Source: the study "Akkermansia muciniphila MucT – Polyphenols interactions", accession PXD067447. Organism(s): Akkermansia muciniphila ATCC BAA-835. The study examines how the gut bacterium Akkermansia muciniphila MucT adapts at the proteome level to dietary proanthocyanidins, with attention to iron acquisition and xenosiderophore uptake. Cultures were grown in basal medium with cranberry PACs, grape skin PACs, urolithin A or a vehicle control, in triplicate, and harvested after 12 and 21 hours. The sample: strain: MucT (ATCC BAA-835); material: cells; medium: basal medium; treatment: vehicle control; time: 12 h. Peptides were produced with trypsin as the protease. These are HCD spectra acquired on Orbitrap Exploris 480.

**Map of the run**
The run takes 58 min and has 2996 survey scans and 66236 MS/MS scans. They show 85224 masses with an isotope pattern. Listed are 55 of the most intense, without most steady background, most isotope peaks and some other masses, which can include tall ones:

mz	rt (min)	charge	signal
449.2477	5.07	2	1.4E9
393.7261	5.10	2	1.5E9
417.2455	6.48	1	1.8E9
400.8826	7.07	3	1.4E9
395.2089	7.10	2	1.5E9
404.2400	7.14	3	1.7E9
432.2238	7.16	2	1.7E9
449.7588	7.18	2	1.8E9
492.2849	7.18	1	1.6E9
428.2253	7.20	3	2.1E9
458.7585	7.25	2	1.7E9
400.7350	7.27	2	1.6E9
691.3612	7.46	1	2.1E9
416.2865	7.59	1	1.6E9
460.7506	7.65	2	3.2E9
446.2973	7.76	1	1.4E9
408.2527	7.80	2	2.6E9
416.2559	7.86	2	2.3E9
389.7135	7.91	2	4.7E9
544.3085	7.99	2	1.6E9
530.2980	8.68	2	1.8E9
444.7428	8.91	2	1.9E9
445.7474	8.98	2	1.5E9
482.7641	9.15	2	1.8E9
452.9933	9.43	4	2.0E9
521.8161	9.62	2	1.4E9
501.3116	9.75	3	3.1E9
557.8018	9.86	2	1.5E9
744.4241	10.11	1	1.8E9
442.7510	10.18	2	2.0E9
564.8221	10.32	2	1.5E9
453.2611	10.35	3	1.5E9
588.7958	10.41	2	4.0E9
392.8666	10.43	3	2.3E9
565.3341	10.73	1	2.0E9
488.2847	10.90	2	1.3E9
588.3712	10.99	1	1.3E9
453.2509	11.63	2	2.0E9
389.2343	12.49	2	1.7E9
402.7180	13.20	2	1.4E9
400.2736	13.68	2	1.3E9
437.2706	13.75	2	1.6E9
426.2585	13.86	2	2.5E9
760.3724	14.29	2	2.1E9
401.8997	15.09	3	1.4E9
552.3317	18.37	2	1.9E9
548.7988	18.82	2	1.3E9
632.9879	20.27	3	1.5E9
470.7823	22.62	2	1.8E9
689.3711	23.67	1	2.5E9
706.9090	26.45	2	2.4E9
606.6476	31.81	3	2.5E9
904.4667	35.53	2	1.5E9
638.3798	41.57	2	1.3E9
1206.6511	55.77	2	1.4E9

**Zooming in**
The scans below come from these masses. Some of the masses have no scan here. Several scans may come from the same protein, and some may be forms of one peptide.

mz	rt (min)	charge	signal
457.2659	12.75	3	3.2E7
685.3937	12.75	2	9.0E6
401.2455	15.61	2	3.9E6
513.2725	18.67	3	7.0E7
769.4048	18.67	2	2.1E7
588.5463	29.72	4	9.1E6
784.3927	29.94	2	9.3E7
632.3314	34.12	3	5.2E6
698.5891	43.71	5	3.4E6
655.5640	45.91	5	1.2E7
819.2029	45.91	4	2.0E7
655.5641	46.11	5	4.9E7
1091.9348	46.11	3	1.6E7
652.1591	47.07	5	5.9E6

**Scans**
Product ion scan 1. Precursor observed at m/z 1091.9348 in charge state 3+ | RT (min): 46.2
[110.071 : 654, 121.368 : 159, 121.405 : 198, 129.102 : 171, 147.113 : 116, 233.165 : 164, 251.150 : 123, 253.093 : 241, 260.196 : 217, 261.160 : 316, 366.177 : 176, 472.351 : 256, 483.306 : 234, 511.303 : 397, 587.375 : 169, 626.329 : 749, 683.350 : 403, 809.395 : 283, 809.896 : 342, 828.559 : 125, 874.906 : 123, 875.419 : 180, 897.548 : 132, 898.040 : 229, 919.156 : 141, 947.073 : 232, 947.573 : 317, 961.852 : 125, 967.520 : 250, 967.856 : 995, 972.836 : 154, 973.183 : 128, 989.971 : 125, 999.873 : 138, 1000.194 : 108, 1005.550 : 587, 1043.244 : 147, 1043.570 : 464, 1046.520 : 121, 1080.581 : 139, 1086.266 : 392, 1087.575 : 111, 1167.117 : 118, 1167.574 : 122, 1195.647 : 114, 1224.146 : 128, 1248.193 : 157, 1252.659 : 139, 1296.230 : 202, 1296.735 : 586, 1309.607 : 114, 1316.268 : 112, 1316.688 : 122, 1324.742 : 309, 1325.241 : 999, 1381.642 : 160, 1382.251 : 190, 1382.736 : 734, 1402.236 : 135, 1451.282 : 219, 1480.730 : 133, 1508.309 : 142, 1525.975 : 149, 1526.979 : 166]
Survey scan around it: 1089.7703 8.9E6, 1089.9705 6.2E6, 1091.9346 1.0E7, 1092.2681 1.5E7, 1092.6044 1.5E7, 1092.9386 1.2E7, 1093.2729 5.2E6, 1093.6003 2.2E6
Putative peptide: FLLHDGPPFANGDVHMGTALNKILKDLVLK
ID confidence: 90%
Alternatives: nothing close
Protein: Isoleucine--tRNA ligase (ileS, B2UM84)
Assigned peaks: 147.113 = y1 | 260.196 = y2 | 472.351 = y4 | 587.375 = y5 | 828.559 = y7 | 1525.975 = y14 | 897.548 = y16(2+) | 947.073 = y17(2+) | 1296.230 = y24(2+) | 1324.742 = y25(2+) | 1382.251 = y26(2+) | 967.520 = y27(3+) | 261.160 = b2 | 511.303 = b4 | 626.329 = b5 | 683.350 = b6 | 1381.642 = b13 | 1480.730 = b14 | 809.395 = b15(2+) | 874.906 = b16(2+) | 129.102 = y1-H2O | 233.165 = a2 | 483.306 = a4 | 1086.266 = p-NH3(3+) | 366.177 = internal LHD | 110.071 = immonium H | 809.896 = b15(2+) isotope | 947.573 = y17(2+) isotope | 1296.735 = y24(2+) isotope | 1526.979 = y14 isotope

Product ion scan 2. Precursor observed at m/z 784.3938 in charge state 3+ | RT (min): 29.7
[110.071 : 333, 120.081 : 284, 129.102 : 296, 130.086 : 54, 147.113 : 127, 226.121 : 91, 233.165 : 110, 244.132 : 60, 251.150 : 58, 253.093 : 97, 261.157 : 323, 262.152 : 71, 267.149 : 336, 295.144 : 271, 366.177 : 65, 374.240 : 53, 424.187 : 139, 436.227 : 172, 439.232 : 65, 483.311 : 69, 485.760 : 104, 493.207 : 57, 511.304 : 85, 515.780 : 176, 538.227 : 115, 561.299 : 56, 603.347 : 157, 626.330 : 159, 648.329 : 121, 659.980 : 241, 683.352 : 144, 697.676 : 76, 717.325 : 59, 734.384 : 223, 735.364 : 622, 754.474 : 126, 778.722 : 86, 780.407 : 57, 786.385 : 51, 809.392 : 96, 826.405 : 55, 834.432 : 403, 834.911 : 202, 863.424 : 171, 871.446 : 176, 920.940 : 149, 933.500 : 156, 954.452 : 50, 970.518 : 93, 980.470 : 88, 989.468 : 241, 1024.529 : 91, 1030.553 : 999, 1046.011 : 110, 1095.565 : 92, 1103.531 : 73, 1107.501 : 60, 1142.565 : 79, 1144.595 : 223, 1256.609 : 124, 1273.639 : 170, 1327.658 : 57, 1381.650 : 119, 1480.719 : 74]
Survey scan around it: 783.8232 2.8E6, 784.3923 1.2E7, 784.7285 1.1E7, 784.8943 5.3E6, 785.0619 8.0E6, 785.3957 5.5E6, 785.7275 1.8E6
Relative to scan 1, the neutral mass is about 922.62 Da lighter. Recurring here: that scan's b2, b4, b5, b6, b13, b14, b15(2+) and y1. Shifted by that mass, divided by the ion's charge: scan 1's y14 to 603.347 (y6 here), y16(2+) to 436.227 (y8(2+) here), y17(2+) to 485.760 (y9(2+) here), y24(2+) to 834.911 (y16(2+) here), y25(2+) to 863.424 (y17(2+) here).
Putative peptide: FLLHDGPPFANGDVHMGTALNK
ID confidence: 99%
Alternatives: nothing close
Protein: Isoleucine--tRNA ligase (ileS, B2UM84)
Assigned peaks: 147.113 = y1 | 603.347 = y6 | 734.384 = y7 | 871.446 = y8 | 436.227 = y8(2+) | 970.518 = y9 | 485.760 = y9(2+) | 1142.565 = y11 | 1256.609 = y12 | 1327.658 = y13 | 786.385 = y15(2+) | 834.911 = y16(2+) | 863.424 = y17(2+) | 920.940 = y18(2+) | 659.980 = y19(3+) | 697.676 = y20(3+) | 261.157 = b2 | 374.240 = b3 | 511.304 = b4 | 626.330 = b5 | 683.352 = b6 | 780.407 = b7 | 439.232 = b8(2+) | 1024.529 = b9 | 1095.565 = b10 | 1381.650 = b13 | 1480.719 = b14 | 809.392 = b15(2+) | 989.468 = b19(2+) | 1046.011 = b20(2+) | 129.102 = y1-H2O | 130.086 = y1-NH3 | 244.132 = y2-NH3 | 826.405 = y16-NH3(2+) | 980.470 = b19-H2O(2+) | 233.165 = a2 | 483.311 = a4 | 778.722 = p-NH3(3+) | 251.150 = internal LH | 253.093 = internal HD | 366.177 = internal LHD | 110.071 = immonium H | 120.081 = immonium F
Likely also present: FFENPVVSSAVESR (2+), giving 262.152 = y2 | 295.144 = b2 | 424.187 = b3 | 538.227 = b4 | 561.299 = y5 | 648.329 = y6 | 735.364 = y7 | 834.432 = y8 | 933.500 = y9 | 1030.553 = y10 | 1144.595 = y11 | 1273.639 = y12

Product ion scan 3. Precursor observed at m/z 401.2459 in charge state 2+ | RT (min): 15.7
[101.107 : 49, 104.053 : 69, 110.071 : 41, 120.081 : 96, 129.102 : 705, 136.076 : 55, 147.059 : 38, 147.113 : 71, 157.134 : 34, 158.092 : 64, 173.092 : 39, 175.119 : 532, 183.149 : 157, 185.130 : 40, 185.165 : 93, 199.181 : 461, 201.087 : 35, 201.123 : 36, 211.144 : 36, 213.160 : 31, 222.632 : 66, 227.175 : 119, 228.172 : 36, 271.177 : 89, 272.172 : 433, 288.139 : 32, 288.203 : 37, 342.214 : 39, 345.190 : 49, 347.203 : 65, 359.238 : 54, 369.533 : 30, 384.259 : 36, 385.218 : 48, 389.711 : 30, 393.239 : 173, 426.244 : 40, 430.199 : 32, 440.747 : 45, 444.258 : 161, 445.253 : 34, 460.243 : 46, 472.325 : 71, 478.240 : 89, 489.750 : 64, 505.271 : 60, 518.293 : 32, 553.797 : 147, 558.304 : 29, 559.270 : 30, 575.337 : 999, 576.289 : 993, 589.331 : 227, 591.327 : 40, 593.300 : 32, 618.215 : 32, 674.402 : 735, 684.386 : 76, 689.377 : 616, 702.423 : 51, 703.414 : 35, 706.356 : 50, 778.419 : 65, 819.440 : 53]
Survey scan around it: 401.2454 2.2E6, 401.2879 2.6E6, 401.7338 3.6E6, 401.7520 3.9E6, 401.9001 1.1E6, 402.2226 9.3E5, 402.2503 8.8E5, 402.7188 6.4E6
Putative peptide: VLAETIR
ID confidence: 70%
Alternatives: VLAETLR 20%
Protein: a variant or close relative of Isoleucine--tRNA ligase (ileS, B2UM84)
Assigned peaks (best match): 175.119 = y1 | 288.203 = y2 | 518.293 = y4 | 589.331 = y5 | 213.160 = b2 | 158.092 = y1-NH3 | 271.177 = y2-NH3 | 185.165 = a2

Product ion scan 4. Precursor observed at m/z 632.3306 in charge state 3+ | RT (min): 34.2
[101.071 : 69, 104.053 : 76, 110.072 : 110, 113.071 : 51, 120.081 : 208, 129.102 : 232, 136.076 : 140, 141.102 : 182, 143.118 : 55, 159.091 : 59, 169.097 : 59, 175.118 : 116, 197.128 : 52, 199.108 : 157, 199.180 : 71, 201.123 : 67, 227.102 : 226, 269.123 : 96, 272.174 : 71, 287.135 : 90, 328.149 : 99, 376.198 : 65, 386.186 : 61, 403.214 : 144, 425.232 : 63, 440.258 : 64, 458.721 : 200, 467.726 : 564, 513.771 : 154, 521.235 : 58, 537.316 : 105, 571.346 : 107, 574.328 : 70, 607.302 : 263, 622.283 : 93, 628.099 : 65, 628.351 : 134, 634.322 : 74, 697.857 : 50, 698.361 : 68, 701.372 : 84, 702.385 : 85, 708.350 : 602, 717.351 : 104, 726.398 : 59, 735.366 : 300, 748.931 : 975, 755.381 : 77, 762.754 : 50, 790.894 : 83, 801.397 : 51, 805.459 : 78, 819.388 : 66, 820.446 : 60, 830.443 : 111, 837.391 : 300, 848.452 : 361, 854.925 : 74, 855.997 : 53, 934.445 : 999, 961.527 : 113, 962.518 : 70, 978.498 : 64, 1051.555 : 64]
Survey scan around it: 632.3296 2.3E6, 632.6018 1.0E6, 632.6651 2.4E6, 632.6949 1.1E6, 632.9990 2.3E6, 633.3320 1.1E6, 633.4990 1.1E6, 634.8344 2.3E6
Putative peptide: NYKDTILLPETGFPMR
ID confidence: 99%
Alternatives: nothing close
Protein: Isoleucine--tRNA ligase (ileS, B2UM84)
Assigned peaks: 175.118 = y1 | 403.214 = y3 | 607.302 = y5 | 708.350 = y6 | 837.391 = y7 | 934.445 = y8 | 467.726 = y8(2+) | 521.235 = b4 | 622.283 = b5 | 735.366 = b6 | 848.452 = b7 | 961.527 = b8 | 386.186 = y3-NH3 | 819.388 = y7-H2O | 458.721 = y8-H2O(2+) | 628.351 = y11-H2O(2+) | 717.351 = b6-H2O | 830.443 = b7-H2O | 199.108 = internal PE-CO | 227.102 = internal PE | 328.149 = internal PET | 104.053 = immonium M | 120.081 = immonium F | 136.076 = immonium Y

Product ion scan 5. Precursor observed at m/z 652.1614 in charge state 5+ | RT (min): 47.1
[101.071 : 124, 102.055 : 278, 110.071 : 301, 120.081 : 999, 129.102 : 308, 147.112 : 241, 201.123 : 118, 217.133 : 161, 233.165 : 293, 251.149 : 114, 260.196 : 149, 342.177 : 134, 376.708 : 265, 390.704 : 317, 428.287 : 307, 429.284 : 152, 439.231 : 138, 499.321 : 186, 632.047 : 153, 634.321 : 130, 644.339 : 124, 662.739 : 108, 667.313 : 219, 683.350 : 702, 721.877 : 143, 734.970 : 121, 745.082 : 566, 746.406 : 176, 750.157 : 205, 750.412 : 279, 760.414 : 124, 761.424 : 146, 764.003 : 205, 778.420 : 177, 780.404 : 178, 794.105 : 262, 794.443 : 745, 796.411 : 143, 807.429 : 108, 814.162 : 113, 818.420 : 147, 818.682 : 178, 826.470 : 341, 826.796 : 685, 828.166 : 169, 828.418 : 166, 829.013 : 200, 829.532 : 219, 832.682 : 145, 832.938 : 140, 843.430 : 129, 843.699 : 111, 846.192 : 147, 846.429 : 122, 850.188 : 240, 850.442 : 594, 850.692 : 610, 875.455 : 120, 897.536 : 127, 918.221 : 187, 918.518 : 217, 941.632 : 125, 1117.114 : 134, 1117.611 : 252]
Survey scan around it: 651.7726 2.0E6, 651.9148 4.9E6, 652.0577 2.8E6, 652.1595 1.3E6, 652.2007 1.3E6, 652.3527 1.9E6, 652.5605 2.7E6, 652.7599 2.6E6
Putative peptide: FLLHDGPPFAN[-17.0265]GDVHMGTALNKILKDLVLK
ID confidence: 35%
Alternatives: anything else 65%
Protein: Isoleucine--tRNA ligase (ileS, B2UM84), if the peptide is right
Assigned peaks: 147.112 = y1 | 260.196 = y2 | 941.632 = y8 | 734.970 = y13(2+) | 829.013 = y15(2+) | 897.536 = y16(2+) | 1117.114 = y21(2+) | 745.082 = y21(3+) | 794.105 = y22(3+) | 683.350 = b6 | 342.177 = b6(2+) | 780.404 = b7 | 390.704 = b7(2+) | 439.231 = b8(2+) | 129.102 = y1-H2O | 233.165 = a2 | 110.071 = immonium H | 120.081 = immonium F | 1117.611 = y21(2+) isotope

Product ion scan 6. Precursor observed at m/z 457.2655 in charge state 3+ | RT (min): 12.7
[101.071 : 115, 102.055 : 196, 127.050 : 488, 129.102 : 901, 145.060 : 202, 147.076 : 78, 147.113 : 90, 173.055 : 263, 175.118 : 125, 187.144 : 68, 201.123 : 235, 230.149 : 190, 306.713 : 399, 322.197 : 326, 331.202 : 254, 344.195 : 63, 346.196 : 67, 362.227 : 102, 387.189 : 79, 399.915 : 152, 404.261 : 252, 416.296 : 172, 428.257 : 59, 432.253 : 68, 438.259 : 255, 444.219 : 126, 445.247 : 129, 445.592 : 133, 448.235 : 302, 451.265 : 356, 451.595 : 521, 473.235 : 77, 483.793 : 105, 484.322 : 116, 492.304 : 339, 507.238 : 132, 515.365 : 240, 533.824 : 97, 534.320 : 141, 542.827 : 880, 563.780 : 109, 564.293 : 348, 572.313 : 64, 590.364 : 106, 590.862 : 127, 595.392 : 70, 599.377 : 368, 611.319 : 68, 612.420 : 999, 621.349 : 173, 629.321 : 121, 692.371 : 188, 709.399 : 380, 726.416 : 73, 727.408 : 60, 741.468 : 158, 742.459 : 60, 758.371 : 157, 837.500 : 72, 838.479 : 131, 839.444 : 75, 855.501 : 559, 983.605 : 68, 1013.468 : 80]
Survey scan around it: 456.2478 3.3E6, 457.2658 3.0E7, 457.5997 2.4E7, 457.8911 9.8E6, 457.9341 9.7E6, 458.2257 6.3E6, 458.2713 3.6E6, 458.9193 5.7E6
Putative peptide: GDLTKNEPVRLK
ID confidence: 99%
Alternatives: nothing close
Protein: Isoleucine--tRNA ligase (ileS, B2UM84)
Assigned peaks: 147.113 = y1 | 416.296 = y3 | 515.365 = y4 | 612.420 = y5 | 306.713 = y5(2+) | 741.468 = y6 | 855.501 = y7 | 428.257 = y7(2+) | 983.605 = y8 | 492.304 = y8(2+) | 542.827 = y9(2+) | 599.377 = y10(2+) | 399.915 = y10(3+) | 438.259 = y11(3+) | 173.055 = b2 | 387.189 = b4 | 629.321 = b6 | 758.371 = b7 | 129.102 = y1-H2O | 595.392 = y5-NH3 | 362.227 = y6-H2O(2+) | 837.500 = y7-H2O | 838.479 = y7-NH3 | 483.793 = y8-NH3(2+) | 533.824 = y9-H2O(2+) | 534.320 = y9-NH3(2+) | 590.364 = y10-H2O(2+) | 590.862 = y10-NH3(2+) | 611.319 = b6-H2O | 145.060 = a2 | 451.265 = p-H2O(3+) | 451.595 = p-NH3(3+) | 230.149 = internal TK | 344.195 = internal TKN | 473.235 = internal TKNE | 102.055 = immonium E

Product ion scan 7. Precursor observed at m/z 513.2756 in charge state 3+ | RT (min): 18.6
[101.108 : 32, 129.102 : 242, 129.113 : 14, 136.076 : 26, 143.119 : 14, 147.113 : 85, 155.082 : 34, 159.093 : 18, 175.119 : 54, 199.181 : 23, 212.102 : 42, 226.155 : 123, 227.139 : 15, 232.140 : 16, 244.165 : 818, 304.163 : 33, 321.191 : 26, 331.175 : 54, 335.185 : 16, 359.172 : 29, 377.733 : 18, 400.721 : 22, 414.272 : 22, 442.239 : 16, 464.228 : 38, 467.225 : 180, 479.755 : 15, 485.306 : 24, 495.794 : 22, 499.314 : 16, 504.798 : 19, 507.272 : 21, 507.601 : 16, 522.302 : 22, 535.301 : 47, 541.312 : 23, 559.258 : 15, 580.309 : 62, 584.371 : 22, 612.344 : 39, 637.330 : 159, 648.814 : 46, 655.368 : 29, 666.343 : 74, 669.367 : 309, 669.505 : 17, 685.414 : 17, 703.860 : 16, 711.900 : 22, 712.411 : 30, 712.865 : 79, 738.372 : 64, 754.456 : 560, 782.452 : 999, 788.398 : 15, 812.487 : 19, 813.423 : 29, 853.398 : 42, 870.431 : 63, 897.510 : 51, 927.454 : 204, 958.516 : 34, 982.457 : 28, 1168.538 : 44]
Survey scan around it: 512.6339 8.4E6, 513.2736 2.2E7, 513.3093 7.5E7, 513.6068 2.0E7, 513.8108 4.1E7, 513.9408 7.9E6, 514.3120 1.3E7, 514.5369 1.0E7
Putative peptide: LKKWEDTGLYER
ID confidence: 90%
Alternatives: nothing close
Protein: Isoleucine--tRNA ligase (ileS, B2UM84)
Assigned peaks: 175.119 = y1 | 304.163 = y2 | 467.225 = y3 | 580.309 = y4 | 637.330 = y5 | 738.372 = y6 | 853.398 = y7 | 982.457 = y8 | 1168.538 = y9 | 648.814 = y10(2+) | 712.865 = y11(2+) | 685.414 = b5 | 400.721 = b6(2+) | 958.516 = b8 | 479.755 = b8(2+) | 703.860 = y11-H2O(2+) | 442.239 = b7-H2O(2+) | 507.272 = p-H2O(3+) | 507.601 = p-NH3(3+) | 101.108 = immonium K | 129.113 = immonium R | 136.076 = immonium Y | 159.093 = immonium W
Likely also present: GRDLVAGLPK (2+), giving 147.113 = y1 | 244.165 = y2 | 414.272 = y4 | 485.306 = y5 | 541.312 = b5 | 612.344 = b6 | 669.367 = b7 | 782.452 = b8 | 812.487 = y8

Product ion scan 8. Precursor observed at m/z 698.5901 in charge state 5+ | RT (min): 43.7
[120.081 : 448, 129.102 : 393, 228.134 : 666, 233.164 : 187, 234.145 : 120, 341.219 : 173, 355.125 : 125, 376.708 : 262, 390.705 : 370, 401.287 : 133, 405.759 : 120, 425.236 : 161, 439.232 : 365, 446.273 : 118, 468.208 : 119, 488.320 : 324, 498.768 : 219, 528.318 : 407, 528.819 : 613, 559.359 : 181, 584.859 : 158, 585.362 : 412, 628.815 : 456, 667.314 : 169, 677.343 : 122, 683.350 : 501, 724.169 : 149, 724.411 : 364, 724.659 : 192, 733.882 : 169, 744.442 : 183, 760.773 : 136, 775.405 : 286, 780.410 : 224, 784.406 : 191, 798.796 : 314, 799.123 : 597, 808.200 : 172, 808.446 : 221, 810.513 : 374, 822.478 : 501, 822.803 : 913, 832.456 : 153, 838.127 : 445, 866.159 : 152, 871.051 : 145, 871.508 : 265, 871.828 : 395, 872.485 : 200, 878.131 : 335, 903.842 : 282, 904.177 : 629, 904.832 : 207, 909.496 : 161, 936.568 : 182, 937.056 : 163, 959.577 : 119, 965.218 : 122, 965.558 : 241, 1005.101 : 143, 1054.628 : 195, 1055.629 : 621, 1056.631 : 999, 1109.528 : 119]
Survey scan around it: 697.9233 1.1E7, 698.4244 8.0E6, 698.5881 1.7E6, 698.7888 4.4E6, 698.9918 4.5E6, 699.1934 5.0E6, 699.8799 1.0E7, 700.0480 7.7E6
Against scan 1, this peptide measures about 215.13 Da heavier. Shared peaks include scan 1's b6. Moved by the same mass, divided by the ion's charge: that scan's y16(2+) to 1005.101 (y18(2+) here), y17(2+) to 1054.628 (y19(2+) here).
Putative peptide: FLLHDGPPFANGDVHMGTALNKILKDLVLKSK
ID confidence: 90%
Alternatives: nothing close
Protein: Isoleucine--tRNA ligase (ileS, B2UM84)
Assigned peaks: 234.145 = y2 | 871.051 = y16(2+) | 936.568 = y17(2+) | 1005.101 = y18(2+) | 1054.628 = y19(2+) | 760.773 = y21(3+) | 798.796 = y22(3+) | 822.478 = y23(3+) | 903.842 = y25(3+) | 683.350 = b6 | 780.410 = b7 | 390.705 = b7(2+) | 439.232 = b8(2+) | 129.102 = y1-H2O | 233.164 = a2 | 120.081 = immonium F | 799.123 = y22(3+) isotope | 904.177 = y25(3+) isotope

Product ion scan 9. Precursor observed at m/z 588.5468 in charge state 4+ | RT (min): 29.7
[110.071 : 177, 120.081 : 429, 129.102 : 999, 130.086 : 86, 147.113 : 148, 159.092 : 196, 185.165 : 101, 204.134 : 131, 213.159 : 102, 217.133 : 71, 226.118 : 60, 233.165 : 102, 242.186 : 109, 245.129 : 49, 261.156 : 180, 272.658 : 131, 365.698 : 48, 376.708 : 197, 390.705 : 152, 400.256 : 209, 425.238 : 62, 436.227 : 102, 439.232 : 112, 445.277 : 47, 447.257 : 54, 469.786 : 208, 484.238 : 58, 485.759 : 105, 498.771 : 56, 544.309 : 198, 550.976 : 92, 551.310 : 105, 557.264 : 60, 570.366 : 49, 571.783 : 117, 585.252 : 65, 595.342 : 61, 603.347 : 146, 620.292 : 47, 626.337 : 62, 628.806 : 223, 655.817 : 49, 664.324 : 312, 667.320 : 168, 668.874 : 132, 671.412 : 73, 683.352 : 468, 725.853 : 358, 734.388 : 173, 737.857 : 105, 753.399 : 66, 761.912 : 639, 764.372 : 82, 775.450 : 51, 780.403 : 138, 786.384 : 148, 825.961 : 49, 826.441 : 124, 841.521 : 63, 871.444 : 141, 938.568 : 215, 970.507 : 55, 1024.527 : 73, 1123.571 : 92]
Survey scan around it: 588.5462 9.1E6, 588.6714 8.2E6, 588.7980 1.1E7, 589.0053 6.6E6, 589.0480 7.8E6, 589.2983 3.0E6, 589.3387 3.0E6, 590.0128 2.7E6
The same neutral mass as scan 2, at another charge and at about the same time. Shared peaks include scan 2's y1, y6, y7, y8, y8(2+), y9, y9(2+) and y15(2+).
Putative peptide: FLLHDGPPFANGDVHMGTALNK
ID confidence: 99%
Alternatives: nothing close
Protein: Isoleucine--tRNA ligase (ileS, B2UM84)
Assigned peaks: 147.113 = y1 | 445.277 = y4 | 603.347 = y6 | 734.388 = y7 | 871.444 = y8 | 436.227 = y8(2+) | 970.507 = y9 | 485.759 = y9(2+) | 571.783 = y11(2+) | 628.806 = y12(2+) | 664.324 = y13(2+) | 737.857 = y14(2+) | 786.384 = y15(2+) | 261.156 = b2 | 683.352 = b6 | 780.403 = b7 | 390.705 = b7(2+) | 439.232 = b8(2+) | 1024.527 = b9 | 129.102 = y1-H2O | 130.086 = y1-NH3 | 620.292 = y12-NH3(2+) | 655.817 = y13-NH3(2+) | 233.165 = a2 | 217.133 = internal PF-CO | 245.129 = internal PF | 110.071 = immonium H | 120.081 = immonium F
Likely also present: LKWFNHPGLTGLPVGK (3+), giving 204.134 = y2 | 242.186 = b2 | 400.256 = y4 | 671.412 = y7 | 826.441 = b6 | 938.568 = y10

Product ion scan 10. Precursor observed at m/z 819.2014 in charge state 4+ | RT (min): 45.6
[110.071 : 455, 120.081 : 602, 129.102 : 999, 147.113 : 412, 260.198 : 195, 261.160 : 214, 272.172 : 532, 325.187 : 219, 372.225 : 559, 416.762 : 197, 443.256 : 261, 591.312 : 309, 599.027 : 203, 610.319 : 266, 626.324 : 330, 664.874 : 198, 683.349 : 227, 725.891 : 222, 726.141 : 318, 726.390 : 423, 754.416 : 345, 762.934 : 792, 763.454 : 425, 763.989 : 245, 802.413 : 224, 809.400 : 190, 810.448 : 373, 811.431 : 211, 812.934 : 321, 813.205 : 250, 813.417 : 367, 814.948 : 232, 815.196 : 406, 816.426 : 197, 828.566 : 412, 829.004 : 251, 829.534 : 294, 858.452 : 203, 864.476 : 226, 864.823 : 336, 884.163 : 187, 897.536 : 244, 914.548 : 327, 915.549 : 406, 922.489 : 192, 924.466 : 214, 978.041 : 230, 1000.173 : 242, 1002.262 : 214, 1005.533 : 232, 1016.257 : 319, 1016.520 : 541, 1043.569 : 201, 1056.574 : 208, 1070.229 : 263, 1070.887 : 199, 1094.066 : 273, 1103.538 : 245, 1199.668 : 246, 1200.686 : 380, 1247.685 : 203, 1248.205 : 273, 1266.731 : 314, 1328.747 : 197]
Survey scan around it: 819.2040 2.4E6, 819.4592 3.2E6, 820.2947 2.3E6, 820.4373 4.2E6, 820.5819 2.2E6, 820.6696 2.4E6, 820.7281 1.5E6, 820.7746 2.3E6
Same neutral mass as scan 1, in a different charge state. Shared peaks include that scan's b2, b5, b6, b15(2+), y1, y2, y7 and y16(2+).
Putative peptide: FLLHDGPPFANGDVHMGTALNKILKDLVLK
ID confidence: 90%
Alternatives: nothing close
Protein: Isoleucine--tRNA ligase (ileS, B2UM84)
Assigned peaks: 147.113 = y1 | 260.198 = y2 | 828.566 = y7 | 829.004 = y15(2+) | 897.536 = y16(2+) | 1247.685 = y23(2+) | 864.476 = y24(3+) | 725.891 = y27(4+) | 261.160 = b2 | 626.324 = b5 | 683.349 = b6 | 809.400 = b15(2+) | 1005.533 = b28(3+) | 129.102 = y1-H2O | 814.948 = p-NH3(4+) | 110.071 = immonium H | 120.081 = immonium F | 726.141 = y27(4+) isotope | 726.390 = y27(4+) 2nd isotope | 815.196 = p-NH3(4+) isotope

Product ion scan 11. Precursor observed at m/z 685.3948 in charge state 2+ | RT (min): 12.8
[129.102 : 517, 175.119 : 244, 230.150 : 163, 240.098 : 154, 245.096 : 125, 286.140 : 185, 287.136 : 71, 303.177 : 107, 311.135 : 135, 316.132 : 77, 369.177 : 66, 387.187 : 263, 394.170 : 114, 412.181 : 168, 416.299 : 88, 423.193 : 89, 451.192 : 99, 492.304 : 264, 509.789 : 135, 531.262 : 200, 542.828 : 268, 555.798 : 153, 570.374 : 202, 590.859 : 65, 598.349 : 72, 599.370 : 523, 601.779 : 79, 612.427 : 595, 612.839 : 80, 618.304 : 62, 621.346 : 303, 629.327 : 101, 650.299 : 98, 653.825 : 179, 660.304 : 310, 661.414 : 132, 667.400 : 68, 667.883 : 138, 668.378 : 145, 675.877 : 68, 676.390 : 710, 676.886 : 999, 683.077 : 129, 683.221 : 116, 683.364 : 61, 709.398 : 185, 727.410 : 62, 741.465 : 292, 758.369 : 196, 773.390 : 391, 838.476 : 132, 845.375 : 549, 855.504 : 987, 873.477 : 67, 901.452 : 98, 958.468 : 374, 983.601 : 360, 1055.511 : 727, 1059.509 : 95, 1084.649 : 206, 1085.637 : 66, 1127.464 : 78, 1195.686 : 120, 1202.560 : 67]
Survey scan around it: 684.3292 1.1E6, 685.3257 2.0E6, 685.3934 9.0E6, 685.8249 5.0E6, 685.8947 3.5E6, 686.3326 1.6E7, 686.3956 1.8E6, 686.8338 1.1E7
The same neutral mass as scan 6, at another charge and at about the same time. The peaks in common include scan 6's b7, y3, y6, y7, y8, y8(2+), y9(2+) and y10(2+).
Putative peptide: GDLTKNEPVRLK
ID confidence: 99%
Alternatives: nothing close
Protein: Isoleucine--tRNA ligase (ileS, B2UM84)
Assigned peaks: 416.299 = y3 | 741.465 = y6 | 855.504 = y7 | 983.601 = y8 | 492.304 = y8(2+) | 1084.649 = y9 | 542.828 = y9(2+) | 599.370 = y10(2+) | 286.140 = b3 | 387.187 = b4 | 629.327 = b6 | 758.369 = b7 | 555.798 = b10(2+) | 129.102 = y1-H2O | 838.476 = y7-NH3 | 590.859 = y10-NH3(2+) | 369.177 = b4-H2O | 676.390 = p-H2O(2+) | 676.886 = p-NH3(2+) | 230.150 = internal TK

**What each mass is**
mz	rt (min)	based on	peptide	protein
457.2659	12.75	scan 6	GDLTKNEPVRLK	ileS
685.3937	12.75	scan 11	GDLTKNEPVRLK	ileS
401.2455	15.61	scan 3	VLAETIR (I or L uncertain)	a variant or close relative of ileS
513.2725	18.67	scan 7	LKKWEDTGLYER	ileS
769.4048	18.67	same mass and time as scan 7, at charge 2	LKKWEDTGLYER	ileS
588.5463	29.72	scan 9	FLLHDGPPFANGDVHMGTALNK	ileS
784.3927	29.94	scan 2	FLLHDGPPFANGDVHMGTALNK	ileS
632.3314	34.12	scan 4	NYKDTILLPETGFPMR	ileS
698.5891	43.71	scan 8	FLLHDGPPFANGDVHMGTALNKILKDLVLKSK	ileS
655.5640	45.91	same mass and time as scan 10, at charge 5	FLLHDGPPFANGDVHMGTALNKILKDLVLK	ileS
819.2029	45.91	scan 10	FLLHDGPPFANGDVHMGTALNKILKDLVLK	ileS
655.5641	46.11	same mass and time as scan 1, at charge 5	FLLHDGPPFANGDVHMGTALNKILKDLVLK	ileS
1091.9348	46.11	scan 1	FLLHDGPPFANGDVHMGTALNKILKDLVLK	ileS
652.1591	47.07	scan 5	FLLHDGPPFAN[-17.0265]GDVHMGTALNKILKDLVLK (only a guess)	ileS, if the peptide is right

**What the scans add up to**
- Scans 1, 2, 3, 4, 6, 7, 8, 9, 10 and 11: 7 peptides of Isoleucine--tRNA ligase (ileS, B2UM84) or of its close relatives. Scan 5 may belong here too.